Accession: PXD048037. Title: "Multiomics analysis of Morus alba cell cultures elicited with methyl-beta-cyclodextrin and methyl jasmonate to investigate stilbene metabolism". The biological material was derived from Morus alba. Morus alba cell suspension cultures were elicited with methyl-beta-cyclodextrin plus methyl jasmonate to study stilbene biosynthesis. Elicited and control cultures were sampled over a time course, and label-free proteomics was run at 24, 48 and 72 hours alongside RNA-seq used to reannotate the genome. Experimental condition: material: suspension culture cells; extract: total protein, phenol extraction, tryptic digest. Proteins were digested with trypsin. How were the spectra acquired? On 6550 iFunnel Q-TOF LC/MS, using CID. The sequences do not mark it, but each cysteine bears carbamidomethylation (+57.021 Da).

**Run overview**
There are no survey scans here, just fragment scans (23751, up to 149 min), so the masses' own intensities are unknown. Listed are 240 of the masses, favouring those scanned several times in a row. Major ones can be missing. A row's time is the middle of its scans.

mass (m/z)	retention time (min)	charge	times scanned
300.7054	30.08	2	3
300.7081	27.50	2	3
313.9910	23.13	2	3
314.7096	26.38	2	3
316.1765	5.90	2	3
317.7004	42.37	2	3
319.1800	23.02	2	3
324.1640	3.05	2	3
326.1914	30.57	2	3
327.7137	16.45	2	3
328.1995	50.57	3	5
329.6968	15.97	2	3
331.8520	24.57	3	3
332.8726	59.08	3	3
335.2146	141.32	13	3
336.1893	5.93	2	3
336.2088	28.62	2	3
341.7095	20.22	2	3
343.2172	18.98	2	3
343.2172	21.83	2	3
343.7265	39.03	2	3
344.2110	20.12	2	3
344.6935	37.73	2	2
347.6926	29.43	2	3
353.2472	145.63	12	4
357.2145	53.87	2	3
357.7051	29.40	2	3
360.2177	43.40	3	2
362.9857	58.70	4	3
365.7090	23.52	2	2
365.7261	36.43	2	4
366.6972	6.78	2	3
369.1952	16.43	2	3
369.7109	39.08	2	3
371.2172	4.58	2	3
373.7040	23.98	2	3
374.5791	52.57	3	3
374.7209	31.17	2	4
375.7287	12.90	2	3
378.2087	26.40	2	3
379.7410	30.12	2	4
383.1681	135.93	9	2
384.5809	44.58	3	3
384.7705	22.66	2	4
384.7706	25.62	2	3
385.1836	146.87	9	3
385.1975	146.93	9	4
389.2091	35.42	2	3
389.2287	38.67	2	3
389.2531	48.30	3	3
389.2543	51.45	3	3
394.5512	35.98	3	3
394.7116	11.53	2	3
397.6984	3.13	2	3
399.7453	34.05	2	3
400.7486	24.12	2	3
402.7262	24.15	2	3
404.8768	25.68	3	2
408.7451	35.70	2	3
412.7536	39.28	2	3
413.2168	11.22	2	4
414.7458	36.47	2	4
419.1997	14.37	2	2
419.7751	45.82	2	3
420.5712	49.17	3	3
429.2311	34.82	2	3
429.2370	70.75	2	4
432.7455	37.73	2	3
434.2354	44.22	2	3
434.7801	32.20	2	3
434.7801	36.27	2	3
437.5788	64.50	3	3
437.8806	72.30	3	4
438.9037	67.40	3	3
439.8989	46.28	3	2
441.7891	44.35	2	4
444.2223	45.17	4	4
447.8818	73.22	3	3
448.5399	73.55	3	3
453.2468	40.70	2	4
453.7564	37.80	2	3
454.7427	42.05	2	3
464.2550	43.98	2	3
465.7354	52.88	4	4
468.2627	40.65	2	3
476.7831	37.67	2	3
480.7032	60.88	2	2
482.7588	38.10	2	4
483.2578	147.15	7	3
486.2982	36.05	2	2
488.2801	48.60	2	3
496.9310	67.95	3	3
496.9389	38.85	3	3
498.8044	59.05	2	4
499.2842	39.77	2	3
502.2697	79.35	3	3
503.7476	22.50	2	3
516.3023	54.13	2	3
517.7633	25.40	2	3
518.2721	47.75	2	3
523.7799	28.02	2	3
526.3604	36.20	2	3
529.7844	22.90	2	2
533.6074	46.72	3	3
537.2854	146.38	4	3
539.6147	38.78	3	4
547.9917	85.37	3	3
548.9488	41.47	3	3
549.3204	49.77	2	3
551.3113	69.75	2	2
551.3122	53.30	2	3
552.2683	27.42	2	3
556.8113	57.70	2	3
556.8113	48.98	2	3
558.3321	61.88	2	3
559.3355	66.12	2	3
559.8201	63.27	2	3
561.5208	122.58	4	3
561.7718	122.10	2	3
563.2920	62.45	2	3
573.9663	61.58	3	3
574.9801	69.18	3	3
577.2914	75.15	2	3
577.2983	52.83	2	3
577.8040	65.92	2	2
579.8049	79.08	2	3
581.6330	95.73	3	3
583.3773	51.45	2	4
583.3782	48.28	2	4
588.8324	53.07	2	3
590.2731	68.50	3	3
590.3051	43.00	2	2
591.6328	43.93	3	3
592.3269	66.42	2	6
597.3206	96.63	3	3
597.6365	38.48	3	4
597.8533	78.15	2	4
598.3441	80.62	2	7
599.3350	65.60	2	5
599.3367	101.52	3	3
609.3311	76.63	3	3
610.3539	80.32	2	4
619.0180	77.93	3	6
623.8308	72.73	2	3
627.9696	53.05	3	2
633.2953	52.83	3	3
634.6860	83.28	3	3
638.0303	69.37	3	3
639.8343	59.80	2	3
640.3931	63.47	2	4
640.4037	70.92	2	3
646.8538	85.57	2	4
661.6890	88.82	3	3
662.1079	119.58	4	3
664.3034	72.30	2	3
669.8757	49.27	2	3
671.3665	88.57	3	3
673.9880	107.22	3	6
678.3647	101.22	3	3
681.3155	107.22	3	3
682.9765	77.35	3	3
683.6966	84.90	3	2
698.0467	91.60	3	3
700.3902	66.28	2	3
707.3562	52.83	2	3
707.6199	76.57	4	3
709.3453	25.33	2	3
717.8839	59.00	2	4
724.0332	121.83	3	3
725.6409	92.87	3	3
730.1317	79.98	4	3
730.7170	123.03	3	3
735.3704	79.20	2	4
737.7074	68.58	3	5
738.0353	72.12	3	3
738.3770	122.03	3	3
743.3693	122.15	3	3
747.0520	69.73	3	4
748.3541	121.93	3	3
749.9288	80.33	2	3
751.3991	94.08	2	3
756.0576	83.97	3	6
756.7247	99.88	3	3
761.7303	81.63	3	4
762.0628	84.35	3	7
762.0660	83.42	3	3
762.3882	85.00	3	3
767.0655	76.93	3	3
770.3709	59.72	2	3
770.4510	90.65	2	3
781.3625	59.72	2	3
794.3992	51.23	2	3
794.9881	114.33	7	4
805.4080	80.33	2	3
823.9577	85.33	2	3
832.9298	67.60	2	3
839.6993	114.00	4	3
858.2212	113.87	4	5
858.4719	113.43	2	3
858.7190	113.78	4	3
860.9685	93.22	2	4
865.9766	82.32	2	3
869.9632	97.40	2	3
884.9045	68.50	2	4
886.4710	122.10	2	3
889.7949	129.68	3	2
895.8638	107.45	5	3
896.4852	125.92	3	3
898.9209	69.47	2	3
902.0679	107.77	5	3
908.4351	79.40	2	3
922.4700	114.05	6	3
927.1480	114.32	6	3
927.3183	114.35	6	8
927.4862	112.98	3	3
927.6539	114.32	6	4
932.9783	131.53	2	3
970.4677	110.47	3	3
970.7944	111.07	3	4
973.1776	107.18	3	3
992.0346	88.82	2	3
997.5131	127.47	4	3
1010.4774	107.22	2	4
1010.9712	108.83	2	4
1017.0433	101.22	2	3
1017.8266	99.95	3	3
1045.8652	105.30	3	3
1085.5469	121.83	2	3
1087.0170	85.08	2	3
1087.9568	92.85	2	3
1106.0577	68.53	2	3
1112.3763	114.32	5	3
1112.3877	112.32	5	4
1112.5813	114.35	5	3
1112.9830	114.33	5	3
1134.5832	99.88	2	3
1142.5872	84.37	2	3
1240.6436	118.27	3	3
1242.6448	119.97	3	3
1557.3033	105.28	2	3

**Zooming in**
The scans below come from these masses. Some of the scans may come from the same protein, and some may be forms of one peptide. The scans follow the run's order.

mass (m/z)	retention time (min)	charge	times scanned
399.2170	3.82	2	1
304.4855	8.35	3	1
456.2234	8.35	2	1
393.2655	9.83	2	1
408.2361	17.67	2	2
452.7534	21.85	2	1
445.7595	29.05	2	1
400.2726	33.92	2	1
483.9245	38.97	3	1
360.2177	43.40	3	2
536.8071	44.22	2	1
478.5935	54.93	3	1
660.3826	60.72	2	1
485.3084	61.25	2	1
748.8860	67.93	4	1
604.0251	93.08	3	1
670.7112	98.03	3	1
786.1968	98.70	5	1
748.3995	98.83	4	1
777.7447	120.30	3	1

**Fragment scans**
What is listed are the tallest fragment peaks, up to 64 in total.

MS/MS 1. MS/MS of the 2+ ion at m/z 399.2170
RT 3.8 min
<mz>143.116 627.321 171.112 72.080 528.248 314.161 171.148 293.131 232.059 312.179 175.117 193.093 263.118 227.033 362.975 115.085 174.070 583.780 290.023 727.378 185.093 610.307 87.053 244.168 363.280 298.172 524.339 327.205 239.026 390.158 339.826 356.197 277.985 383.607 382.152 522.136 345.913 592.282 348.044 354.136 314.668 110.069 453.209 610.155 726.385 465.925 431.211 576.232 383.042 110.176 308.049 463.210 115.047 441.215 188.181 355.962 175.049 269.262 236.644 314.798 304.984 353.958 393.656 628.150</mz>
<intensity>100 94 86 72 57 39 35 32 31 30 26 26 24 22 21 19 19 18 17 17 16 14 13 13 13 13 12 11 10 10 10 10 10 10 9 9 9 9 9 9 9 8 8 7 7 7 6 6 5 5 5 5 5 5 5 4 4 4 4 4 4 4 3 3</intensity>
Sequences that fit:
#1 AVVSEHR (99%)
Source protein: CBS domain-containing protein CBSX3 (L484_022685, W9R5S5, Morus notabilis)
Peak identities: y1 175.117, y2 312.179, y3 441.215, y4 528.248, y5 627.321, y5++ 314.161, y6 726.385, b2 171.112, a2 143.116, int SEH 354.136, int VSEH 453.209, immonium V 72.080, immonium H 110.069

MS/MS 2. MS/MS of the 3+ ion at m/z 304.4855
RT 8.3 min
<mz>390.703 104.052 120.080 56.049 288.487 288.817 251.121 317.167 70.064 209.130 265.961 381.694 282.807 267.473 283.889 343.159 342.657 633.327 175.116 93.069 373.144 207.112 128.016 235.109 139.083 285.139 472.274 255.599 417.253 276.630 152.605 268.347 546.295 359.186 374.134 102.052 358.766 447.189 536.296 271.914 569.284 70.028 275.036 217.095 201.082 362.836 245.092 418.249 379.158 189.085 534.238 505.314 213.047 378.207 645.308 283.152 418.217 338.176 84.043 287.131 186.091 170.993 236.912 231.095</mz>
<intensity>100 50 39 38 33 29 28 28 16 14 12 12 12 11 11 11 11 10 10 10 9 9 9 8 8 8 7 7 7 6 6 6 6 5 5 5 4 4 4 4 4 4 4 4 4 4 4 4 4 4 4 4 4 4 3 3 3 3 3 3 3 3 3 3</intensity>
Sequences that fit:
#1 MFSENKR (98%)
Source protein: E2 ubiquitin-conjugating enzyme (L484_007626, W9QKI5, Morus notabilis)
Peak identities: y1 175.116, y3 417.253, y3++ 209.130, y4 546.295, y5 633.327, y5++ 317.167, y6++ 390.703, y6-H2O++ 381.694, a2 251.121, immonium E-H2O 84.043, immonium M 104.052, immonium F 120.080

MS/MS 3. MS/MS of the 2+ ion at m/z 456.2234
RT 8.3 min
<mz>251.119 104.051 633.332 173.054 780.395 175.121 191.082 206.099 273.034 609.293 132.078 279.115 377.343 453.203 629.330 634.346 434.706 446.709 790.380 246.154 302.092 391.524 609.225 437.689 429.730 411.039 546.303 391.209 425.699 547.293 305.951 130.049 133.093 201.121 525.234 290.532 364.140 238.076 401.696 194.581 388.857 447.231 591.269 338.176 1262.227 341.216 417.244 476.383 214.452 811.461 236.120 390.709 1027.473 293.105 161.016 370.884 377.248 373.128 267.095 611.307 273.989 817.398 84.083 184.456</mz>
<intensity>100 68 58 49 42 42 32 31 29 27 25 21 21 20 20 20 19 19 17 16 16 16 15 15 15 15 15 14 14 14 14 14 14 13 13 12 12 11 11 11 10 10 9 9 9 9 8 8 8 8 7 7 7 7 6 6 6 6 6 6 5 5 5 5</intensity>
The same neutral mass as scan 2, at another charge and at about the same time. Shared peaks include scan 2's y1, y4, y5 and y6++.
Sequences that fit:
#1 MFSENKR (95%)
Source protein: E2 ubiquitin-conjugating enzyme (L484_007626, W9QKI5, Morus notabilis)
Peak identities: y1 175.121, y4 546.303, y5 633.332, y6 780.395, y6++ 390.709, b2 279.115, b5 609.225, a2 251.119, immonium M 104.051

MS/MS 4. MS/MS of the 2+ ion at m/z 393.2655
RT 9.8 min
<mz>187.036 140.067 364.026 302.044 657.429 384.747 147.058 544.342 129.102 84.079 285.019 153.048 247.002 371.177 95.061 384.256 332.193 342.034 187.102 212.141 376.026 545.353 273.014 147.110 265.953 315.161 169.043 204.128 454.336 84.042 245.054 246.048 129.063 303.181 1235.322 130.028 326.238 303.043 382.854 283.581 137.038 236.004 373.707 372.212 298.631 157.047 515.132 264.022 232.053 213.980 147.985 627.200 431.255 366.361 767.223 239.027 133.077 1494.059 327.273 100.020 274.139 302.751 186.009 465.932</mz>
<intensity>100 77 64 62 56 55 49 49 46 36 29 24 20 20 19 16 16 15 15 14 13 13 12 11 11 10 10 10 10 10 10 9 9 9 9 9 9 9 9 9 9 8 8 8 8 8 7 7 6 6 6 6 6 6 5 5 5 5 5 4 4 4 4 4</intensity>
Sequences that fit:
#1 KIIVQGK (98%)
Source protein: CBS domain-containing protein CBSX3 (L484_022685, W9R5S5, Morus notabilis)
Peak identities: y1 147.110, y3 332.193, y4 431.255, y5 544.342, y6 657.429, b4 454.336, y1-H2O 129.102, y3-NH3 315.161, a3 327.273, p-H2O++ 384.256, p-NH3++ 384.747, immonium K-NH3 84.079

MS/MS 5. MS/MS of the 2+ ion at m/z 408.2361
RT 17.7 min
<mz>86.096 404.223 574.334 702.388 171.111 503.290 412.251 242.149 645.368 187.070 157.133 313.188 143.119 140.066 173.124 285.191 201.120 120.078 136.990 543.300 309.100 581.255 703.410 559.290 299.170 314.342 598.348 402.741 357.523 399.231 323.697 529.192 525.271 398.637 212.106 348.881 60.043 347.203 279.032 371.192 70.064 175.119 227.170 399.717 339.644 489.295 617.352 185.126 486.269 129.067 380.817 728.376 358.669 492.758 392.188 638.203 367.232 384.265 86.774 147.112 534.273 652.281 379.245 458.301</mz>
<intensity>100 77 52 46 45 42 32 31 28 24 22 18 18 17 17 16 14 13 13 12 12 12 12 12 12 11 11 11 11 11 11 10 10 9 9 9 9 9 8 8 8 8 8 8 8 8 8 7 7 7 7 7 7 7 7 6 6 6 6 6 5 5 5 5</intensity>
Sequences that fit:
#1 LGAAVGATR (90%)
Source protein: Electron transfer flavoprotein alpha subunit C-terminal domain-containing protein (L484_000227, W9SFV2, Morus notabilis)
Peak identities: y1 175.119, y3 347.203, y4 404.223, y5 503.290, y6 574.334, y7 645.368, y8 702.388, b2 171.111, b3 242.149, b4 313.188, b5 412.251, y5-NH3 486.269, a2 143.119, a4 285.191, p-H2O++ 399.231, int GA 129.067, int GAAV 299.170, immonium L/I 86.096

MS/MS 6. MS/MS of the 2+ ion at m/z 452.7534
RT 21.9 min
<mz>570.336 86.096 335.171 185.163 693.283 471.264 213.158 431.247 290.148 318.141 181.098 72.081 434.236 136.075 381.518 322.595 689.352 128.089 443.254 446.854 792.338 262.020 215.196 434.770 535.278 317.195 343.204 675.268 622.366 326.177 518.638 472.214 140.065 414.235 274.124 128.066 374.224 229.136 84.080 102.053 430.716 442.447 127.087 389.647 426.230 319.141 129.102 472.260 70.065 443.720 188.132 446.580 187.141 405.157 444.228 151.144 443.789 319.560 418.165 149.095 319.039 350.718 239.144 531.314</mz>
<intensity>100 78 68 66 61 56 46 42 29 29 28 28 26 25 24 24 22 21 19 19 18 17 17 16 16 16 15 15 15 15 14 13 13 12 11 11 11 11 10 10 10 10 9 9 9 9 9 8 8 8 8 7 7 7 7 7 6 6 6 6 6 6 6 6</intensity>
Sequences that fit: no confident match

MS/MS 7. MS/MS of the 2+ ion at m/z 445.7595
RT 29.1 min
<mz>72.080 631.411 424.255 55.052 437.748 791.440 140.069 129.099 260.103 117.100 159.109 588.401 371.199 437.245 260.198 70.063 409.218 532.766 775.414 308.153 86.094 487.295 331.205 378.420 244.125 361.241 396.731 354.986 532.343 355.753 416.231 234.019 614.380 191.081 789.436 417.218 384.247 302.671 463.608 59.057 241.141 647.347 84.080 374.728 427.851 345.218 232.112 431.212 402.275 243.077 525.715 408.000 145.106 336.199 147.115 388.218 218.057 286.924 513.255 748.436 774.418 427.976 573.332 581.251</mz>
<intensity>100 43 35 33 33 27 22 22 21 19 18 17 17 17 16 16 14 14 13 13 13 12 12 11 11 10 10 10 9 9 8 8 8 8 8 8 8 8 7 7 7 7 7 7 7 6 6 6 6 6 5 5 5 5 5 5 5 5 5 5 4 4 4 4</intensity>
Sequences that fit:
#1 VCVK[+43.0058]TLK (90%)
Source protein: Ubiquitin receptor RAD23 (L484_008644, W9SB85, Morus notabilis)
Peak identities: y1 147.115, y2 260.198, y3 361.241, y4 532.343, y5 631.411, y6 791.440, b2 260.103, y5-NH3 614.380, y6-NH3 774.418, b4-NH3 513.255, a2 232.112, p-NH3++ 437.245, immonium V 72.080, immonium K-NH3 84.080, immonium L/I 86.094

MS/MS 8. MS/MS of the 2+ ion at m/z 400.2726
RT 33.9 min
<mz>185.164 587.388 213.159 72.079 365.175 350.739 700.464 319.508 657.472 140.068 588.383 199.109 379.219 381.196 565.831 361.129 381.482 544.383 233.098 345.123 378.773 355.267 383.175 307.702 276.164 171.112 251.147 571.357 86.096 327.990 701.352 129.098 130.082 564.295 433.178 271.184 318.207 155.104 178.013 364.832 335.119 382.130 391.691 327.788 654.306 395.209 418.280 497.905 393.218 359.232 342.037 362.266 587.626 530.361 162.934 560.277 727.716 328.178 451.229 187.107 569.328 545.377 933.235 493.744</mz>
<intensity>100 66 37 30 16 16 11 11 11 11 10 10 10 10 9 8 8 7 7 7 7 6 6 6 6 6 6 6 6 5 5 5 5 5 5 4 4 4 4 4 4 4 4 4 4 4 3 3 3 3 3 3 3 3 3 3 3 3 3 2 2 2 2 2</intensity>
Sequences that fit:
#1 VIGIVK[+43.0058]K (80%)
#2 VIGIVKK[+43.0058] (10%)
Same sequence; the site is what is uncertain.
Source protein: Acyl carrier protein (L484_010227, W9REU6, Morus notabilis)
Peak identities under the best match: y2 318.207, y4 530.361, y5 587.388, y6 700.464, y6++ 350.739, b2 213.159, a2 185.164, int IG 171.112, immonium V 72.079, immonium L/I 86.096

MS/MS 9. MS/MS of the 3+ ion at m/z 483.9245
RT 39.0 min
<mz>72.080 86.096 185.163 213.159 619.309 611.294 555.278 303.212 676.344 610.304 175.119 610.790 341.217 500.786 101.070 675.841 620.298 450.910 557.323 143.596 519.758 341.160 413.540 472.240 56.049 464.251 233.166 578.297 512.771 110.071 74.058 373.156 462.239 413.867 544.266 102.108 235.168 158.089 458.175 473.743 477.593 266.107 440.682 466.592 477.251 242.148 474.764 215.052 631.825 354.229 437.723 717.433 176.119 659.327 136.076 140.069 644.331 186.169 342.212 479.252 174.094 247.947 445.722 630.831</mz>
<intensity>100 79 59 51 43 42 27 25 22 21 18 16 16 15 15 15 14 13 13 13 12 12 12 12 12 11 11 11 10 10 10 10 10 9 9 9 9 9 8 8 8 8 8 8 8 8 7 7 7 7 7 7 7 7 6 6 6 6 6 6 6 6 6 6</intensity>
Sequences that fit:
#1 VLQAMQLM[+15.9949]TDKR (70%)
#2 VLQAM[+15.9949]QLMTDKR (25%)
Same sequence; the site is what is uncertain.
Source protein: CBS domain-containing protein CBSX3 (L484_022685, W9R5S5, Morus notabilis)
Peak identities under the best match: y1 175.119, y2 303.212, y8++ 519.758, y9++ 555.278, y10++ 619.309, y11++ 675.841, b2 213.159, b3 341.217, y1-NH3 158.089, y2-NH3++ 143.596, y7-NH3++ 445.722, y10-H2O++ 610.304, y10-NH3++ 610.790, a2 185.163, int LQ 242.148, immonium V 72.080, immonium L/I 86.096, immonium Q 101.070, y11++ iso1 676.344

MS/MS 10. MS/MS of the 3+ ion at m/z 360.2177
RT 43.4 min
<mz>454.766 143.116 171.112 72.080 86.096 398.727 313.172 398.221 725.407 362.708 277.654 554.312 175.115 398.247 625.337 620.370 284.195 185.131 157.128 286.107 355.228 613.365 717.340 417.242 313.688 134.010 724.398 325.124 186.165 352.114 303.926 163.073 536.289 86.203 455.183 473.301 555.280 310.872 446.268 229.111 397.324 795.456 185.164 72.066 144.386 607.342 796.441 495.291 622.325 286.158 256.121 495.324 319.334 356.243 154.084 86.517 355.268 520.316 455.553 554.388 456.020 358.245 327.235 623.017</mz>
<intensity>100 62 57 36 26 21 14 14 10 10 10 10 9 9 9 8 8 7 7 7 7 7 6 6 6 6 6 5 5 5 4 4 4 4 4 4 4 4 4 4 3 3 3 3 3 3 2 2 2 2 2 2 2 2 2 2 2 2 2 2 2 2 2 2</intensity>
Sequences that fit:
#1 AVLAVAHLER (99%)
Source protein: T-complex protein 1 subunit epsilon (L484_027635, W9RKH7, Morus notabilis)
Peak identities: y1 175.115, y3 417.242, y4 554.312, y4++ 277.654, y5 625.337, y5++ 313.172, y6 724.398, y6++ 362.708, y7 795.456, y7++ 398.221, y8++ 454.766, b2 171.112, b3 284.195, b4 355.228, y4-H2O 536.289, y5-H2O 607.342, y9-H2O++ 495.291, a2 143.116, a4 327.235, immonium V 72.080, immonium L/I 86.096

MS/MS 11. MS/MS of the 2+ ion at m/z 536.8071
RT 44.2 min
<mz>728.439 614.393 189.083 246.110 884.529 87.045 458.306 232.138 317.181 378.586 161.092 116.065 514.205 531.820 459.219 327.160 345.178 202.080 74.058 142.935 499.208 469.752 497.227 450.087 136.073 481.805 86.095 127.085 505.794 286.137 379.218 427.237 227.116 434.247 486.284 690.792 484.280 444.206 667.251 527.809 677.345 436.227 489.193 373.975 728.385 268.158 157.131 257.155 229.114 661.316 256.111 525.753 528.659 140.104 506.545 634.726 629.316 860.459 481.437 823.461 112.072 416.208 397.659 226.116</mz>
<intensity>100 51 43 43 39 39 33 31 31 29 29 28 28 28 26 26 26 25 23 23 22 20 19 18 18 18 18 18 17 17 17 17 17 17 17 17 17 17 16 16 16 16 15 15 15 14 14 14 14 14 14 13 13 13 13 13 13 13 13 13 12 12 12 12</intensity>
Sequences that fit:
#1 TSGVNGVLIGR (99%)
Source protein: MPN domain-containing protein (L484_014870, W9S237, Morus notabilis)
Peak identities: y2 232.138, y4 458.306, y6 614.393, y7 728.439, y9 884.529, y10++ 486.284, b2 189.083, b3 246.110, b4 345.178, b5 459.219, b8 728.385, b4-H2O 327.160, b6-NH3 499.208, b9-H2O 823.461, a2 161.092, a4 317.181, p-H2O++ 527.809, immonium L/I 86.095

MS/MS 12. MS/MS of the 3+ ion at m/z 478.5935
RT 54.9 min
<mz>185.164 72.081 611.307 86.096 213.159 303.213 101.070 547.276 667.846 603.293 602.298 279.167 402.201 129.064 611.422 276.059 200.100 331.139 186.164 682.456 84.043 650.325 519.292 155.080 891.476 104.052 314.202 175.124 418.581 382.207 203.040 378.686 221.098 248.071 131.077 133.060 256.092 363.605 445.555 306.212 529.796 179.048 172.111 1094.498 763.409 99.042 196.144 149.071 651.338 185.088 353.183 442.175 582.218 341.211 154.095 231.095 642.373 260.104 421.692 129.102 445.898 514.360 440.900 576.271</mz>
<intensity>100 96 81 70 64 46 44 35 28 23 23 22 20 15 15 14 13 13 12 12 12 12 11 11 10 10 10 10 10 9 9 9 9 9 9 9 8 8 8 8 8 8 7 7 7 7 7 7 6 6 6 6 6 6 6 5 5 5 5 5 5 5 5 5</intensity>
Sequences that fit:
#1 VLQAMQLMTDKR (99%)
Source protein: CBS domain-containing protein CBSX3 (L484_022685, W9R5S5, Morus notabilis)
Peak identities: y2 303.213, y4 519.292, y5 650.325, y6 763.409, y6++ 382.207, y7 891.476, y9++ 547.276, y10++ 611.307, y11++ 667.846, b2 213.159, y10-H2O++ 602.298, a2 185.164, int MQ 260.104, int QAM 331.139, immonium V 72.081, immonium Q-NH3 84.043, immonium L/I 86.096, immonium Q 101.070, immonium M 104.052

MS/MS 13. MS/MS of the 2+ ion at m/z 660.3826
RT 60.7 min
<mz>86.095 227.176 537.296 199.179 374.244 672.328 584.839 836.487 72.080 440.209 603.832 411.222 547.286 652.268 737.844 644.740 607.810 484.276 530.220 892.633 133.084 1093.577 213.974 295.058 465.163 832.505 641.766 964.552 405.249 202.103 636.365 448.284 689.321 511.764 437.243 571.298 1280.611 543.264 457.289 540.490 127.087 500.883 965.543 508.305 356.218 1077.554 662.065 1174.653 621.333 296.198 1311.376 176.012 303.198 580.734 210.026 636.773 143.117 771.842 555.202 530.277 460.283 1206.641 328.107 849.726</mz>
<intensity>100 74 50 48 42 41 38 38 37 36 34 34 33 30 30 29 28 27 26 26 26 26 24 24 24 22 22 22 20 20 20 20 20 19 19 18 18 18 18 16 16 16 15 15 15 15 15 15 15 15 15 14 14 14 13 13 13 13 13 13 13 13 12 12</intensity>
Sequences that fit:
#1 ILEQSLVYAGVK (99%)
Source protein: La-like protein (L484_007270, W9RMR2, Morus notabilis)
Peak identities: y3 303.198, y4 374.244, y5 537.296, y6 636.365, y8 836.487, y9 964.552, y10 1093.577, y10++ 547.286, y11++ 603.832, b2 227.176, b3 356.218, b4 484.276, b5 571.298, a2 199.179, immonium V 72.080, immonium L/I 86.095

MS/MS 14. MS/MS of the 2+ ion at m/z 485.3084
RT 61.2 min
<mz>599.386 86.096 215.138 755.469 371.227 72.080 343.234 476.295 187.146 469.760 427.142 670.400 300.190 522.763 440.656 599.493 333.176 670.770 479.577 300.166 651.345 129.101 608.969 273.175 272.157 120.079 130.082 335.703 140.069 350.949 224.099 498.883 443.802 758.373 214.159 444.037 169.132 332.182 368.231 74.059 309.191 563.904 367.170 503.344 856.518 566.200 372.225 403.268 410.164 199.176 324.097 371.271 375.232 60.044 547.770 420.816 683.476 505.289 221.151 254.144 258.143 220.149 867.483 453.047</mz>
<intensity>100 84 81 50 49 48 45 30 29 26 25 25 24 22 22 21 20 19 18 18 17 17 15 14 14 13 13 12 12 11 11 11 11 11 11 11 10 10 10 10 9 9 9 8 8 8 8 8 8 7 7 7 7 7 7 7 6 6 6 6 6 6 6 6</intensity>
Sequences that fit:
#1 LTGVPTLIR (90%)
Source protein: Thioredoxin-like protein Clot (L484_013059, W9QYW1, Morus notabilis)
Peak identities: y5 599.386, y5++ 300.190, y7 755.469, y8 856.518, b2 215.138, b3 272.157, b4 371.227, b3-H2O 254.144, a2 187.146, a4 343.234, p-H2O++ 476.295, int TGV 258.143, immonium V 72.080, immonium T 74.059, immonium L/I 86.096

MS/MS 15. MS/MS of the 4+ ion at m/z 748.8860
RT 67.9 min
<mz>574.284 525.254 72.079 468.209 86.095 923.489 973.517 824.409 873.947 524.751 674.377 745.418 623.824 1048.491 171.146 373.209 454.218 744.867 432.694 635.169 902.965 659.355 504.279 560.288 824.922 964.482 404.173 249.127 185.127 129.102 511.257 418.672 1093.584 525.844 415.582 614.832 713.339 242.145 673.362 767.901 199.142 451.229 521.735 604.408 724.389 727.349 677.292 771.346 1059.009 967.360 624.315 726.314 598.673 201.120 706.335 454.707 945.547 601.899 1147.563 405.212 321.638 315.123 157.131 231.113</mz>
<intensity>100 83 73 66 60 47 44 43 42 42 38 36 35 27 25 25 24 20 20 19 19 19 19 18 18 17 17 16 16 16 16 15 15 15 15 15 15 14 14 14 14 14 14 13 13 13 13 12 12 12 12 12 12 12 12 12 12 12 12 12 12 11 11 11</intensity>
Sequences that fit:
#1 SMTHHNVGALVVVNSEEDKSIAGIVTER (90%)
Source protein: CBS domain-containing protein CBSX3 (L484_022685, W9R5S5, Morus notabilis)
Peak identities: y3 405.212, y4 504.279, y6 674.377, y7 745.418, y7++ 373.209, y9 945.547, y12++ 659.355, y15++ 824.409, y16++ 873.947, y17++ 923.489, y21++ 1093.584, b8++ 432.694, b9++ 468.209, b10 1048.491, b10++ 524.751, b11 1147.563, b11++ 574.284, b12++ 623.824, b13++ 673.362, b20-H2O++ 1059.009, int AL 185.127, int VV 199.142, immonium V 72.079, immonium L/I 86.095

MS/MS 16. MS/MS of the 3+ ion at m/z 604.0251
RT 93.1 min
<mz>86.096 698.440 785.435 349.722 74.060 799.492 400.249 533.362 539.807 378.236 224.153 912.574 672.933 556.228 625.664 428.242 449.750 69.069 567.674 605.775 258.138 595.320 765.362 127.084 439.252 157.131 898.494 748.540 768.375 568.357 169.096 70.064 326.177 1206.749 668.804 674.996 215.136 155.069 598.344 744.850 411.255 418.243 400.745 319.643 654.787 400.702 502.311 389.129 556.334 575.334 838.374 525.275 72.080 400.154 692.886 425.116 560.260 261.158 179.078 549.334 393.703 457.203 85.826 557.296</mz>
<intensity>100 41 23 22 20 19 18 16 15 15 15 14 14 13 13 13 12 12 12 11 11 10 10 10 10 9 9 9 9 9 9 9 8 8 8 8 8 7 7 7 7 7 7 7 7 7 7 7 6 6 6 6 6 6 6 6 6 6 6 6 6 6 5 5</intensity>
Sequences that fit:
#1 INK[+43.0058]GTVEIITPVELIK (30%)
#2 [+43.0058]-INKGTVEIITPVELIK (5%)
Same sequence; the site is what is uncertain.
Source protein: 60S acidic ribosomal protein P0 (L484_026391, W9R644, Morus notabilis), if the peptide is right
Peak identities under the best match: y1++ 74.060, y4 502.311, y6 698.440, y6++ 349.722, y7 799.492, y7++ 400.249, y8 912.574, b5 557.296, b8 898.494, b8++ 449.750, b7-NH3 768.375, p-NH3+++ 598.344, int ITPV 411.255, int PVEL 439.252, immonium P 70.064, immonium V 72.080, immonium L/I 86.096

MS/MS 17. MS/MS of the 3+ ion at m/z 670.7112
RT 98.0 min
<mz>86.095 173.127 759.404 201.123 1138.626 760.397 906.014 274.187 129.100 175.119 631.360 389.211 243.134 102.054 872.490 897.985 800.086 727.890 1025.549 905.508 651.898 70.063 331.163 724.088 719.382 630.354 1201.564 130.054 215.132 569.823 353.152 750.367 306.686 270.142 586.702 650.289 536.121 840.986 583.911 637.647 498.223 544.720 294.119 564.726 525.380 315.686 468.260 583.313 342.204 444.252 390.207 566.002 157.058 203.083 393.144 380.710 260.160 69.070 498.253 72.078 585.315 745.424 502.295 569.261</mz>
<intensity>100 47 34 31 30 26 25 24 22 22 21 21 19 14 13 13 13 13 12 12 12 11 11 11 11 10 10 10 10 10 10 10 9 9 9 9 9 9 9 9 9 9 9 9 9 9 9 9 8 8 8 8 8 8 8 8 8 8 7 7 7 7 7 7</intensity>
Sequences that fit:
#1 SIELLKPDELIEQLDVR (99%)
Source protein: La-like protein (L484_007270, W9RMR2, Morus notabilis)
Peak identities: y1 175.119, y2 274.187, y3 389.211, y4 502.295, y5 630.354, y5++ 315.686, y6 759.404, y7 872.490, y12++ 727.890, y14++ 840.986, y15++ 905.508, b2 201.123, b9 1025.549, b10 1138.626, b10++ 569.823, y12-NH3++ 719.382, a2 173.127, int IE 243.134, immonium P 70.063, immonium V 72.078, immonium L/I 86.095, immonium E 102.054, y15++ iso1 906.014

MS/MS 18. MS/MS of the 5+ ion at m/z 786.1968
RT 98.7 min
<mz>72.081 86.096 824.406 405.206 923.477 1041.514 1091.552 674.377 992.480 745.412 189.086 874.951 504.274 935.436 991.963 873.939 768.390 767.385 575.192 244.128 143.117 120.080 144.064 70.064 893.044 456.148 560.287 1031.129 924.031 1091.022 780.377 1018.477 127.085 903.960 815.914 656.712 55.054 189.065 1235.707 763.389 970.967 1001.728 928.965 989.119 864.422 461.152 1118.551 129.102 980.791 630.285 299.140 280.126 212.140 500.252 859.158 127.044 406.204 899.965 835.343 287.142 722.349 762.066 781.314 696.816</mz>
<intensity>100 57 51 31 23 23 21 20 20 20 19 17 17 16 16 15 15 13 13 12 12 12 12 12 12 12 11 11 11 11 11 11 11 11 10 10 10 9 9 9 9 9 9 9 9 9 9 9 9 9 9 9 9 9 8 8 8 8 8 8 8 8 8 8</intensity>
Sequences that fit:
#1 DTVYDAVK[+43.0058]SMTHHNVGALVVVNSEEDKSIAGIVTER (30%)
Source protein: CBS domain-containing protein CBSX3 (L484_022685, W9R5S5, Morus notabilis), if the peptide is right
Peak identities: y3 405.206, y4 504.274, y6 674.377, y7 745.412, y14++ 767.385, y15++ 824.406, y16++ 873.939, y17++ 923.477, b8 935.436, b18++ 991.963, b20++ 1091.022, y4-NH3++ 244.128, a2 189.086, immonium V 72.081, immonium L/I 86.096

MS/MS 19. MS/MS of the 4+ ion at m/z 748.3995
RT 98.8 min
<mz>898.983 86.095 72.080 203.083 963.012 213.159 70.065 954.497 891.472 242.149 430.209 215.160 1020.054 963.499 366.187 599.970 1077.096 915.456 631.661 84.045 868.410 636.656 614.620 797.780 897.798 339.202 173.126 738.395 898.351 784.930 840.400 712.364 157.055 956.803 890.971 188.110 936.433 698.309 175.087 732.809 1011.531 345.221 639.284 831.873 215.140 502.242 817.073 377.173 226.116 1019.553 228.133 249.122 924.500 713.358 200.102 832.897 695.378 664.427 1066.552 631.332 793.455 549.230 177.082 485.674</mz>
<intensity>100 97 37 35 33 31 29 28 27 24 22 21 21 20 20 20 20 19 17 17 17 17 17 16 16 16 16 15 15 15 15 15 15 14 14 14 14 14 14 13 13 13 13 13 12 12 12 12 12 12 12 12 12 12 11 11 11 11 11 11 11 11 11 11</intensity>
Sequences that fit:
#1 AMVQANPQILQPMLQE[+14.0157]LGKQNPQLMR (25%)
#2 AMVQANPQILQPMLQELGK[+14.0157]QNPQLMR (10%)
Same sequence; the site is what is uncertain.
Source protein: Ubiquitin receptor RAD23 (L484_008644, W9SB85, Morus notabilis), if the peptide is right
Peak identities under the best match: y13++ 784.930, y15++ 898.983, y16++ 963.012, y17++ 1019.553, b2 203.083, b4 430.209, b8 840.400, b10 1066.552, y16-NH3++ 954.497, a2 175.087, int PQI 339.202, immonium P 70.065, immonium V 72.080, immonium Q-NH3 84.045, immonium L/I 86.095, y17++ iso1 1020.054

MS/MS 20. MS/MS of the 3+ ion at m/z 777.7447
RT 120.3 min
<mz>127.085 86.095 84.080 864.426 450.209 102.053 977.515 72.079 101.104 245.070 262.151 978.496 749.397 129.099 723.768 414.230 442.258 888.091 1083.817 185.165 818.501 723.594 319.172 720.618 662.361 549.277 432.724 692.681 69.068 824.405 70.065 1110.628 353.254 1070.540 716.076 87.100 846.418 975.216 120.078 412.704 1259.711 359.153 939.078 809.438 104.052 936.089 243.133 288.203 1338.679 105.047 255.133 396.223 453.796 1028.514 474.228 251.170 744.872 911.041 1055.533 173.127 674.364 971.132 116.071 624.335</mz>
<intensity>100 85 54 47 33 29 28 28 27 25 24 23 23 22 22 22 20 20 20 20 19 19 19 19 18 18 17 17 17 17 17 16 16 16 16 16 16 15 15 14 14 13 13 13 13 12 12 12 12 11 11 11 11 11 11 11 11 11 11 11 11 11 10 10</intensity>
Sequences that fit: not identified

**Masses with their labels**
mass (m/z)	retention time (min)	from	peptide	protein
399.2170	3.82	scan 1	AVVSEHR	CBS domain-containing protein CBSX3 (W9R5S5)
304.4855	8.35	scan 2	MFSENKR	E2 ubiquitin-conjugating enzyme (W9QKI5)
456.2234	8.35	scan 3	MFSENKR	E2 ubiquitin-conjugating enzyme (W9QKI5)
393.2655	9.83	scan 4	KIIVQGK	CBS domain-containing protein CBSX3 (W9R5S5)
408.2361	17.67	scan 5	LGAAVGATR	Electron transfer flavoprotein alpha subunit C-terminal domain-containing protein (W9SFV2)
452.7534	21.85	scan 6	unlabelled	-
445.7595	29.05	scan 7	VCVK[+43.0058]TLK	Ubiquitin receptor RAD23 (W9SB85)
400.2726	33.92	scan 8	VIGIVK[+43.0058]K (site uncertain)	Acyl carrier protein (W9REU6)
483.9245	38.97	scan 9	VLQAMQLM[+15.9949]TDKR (site uncertain)	CBS domain-containing protein CBSX3 (W9R5S5)
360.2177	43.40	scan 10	AVLAVAHLER	T-complex protein 1 subunit epsilon (W9RKH7)
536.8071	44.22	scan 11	TSGVNGVLIGR	MPN domain-containing protein (W9S237)
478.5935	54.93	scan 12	VLQAMQLMTDKR	CBS domain-containing protein CBSX3 (W9R5S5)
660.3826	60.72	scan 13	ILEQSLVYAGVK	La-like protein (W9RMR2)
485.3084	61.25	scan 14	LTGVPTLIR	Thioredoxin-like protein Clot (W9QYW1)
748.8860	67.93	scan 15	SMTHHNVGALVVVNSEEDKSIAGIVTER	CBS domain-containing protein CBSX3 (W9R5S5)
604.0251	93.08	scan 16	INK[+43.0058]GTVEIITPVELIK (only a guess)	60S acidic ribosomal protein P0 (W9R644), if the peptide is right
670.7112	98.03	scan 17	SIELLKPDELIEQLDVR	La-like protein (W9RMR2)
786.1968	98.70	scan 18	DTVYDAVK[+43.0058]SMTHHNVGALVVVNSEEDKSIAGIVTER (only a guess)	CBS domain-containing protein CBSX3 (W9R5S5), if the peptide is right
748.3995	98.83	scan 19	AMVQANPQILQPMLQE[+14.0157]LGKQNPQLMR (only a guess)	Ubiquitin receptor RAD23 (W9SB85), if the peptide is right
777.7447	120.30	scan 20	unlabelled	-

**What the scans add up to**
- Scans 1, 4, 9, 12 and 15: 4 peptides of CBS domain-containing protein CBSX3 (L484_022685, W9R5S5, Morus notabilis). These scans cover residues 86-113, 118-124, 150-161 and 185-191 of its 474 residues. Scan 18 may belong here too.
- Scans 13 and 17: 2 peptides of La-like protein (L484_007270, W9RMR2, Morus notabilis). These scans cover residues 100-116 and 174-185 of its 480 residues.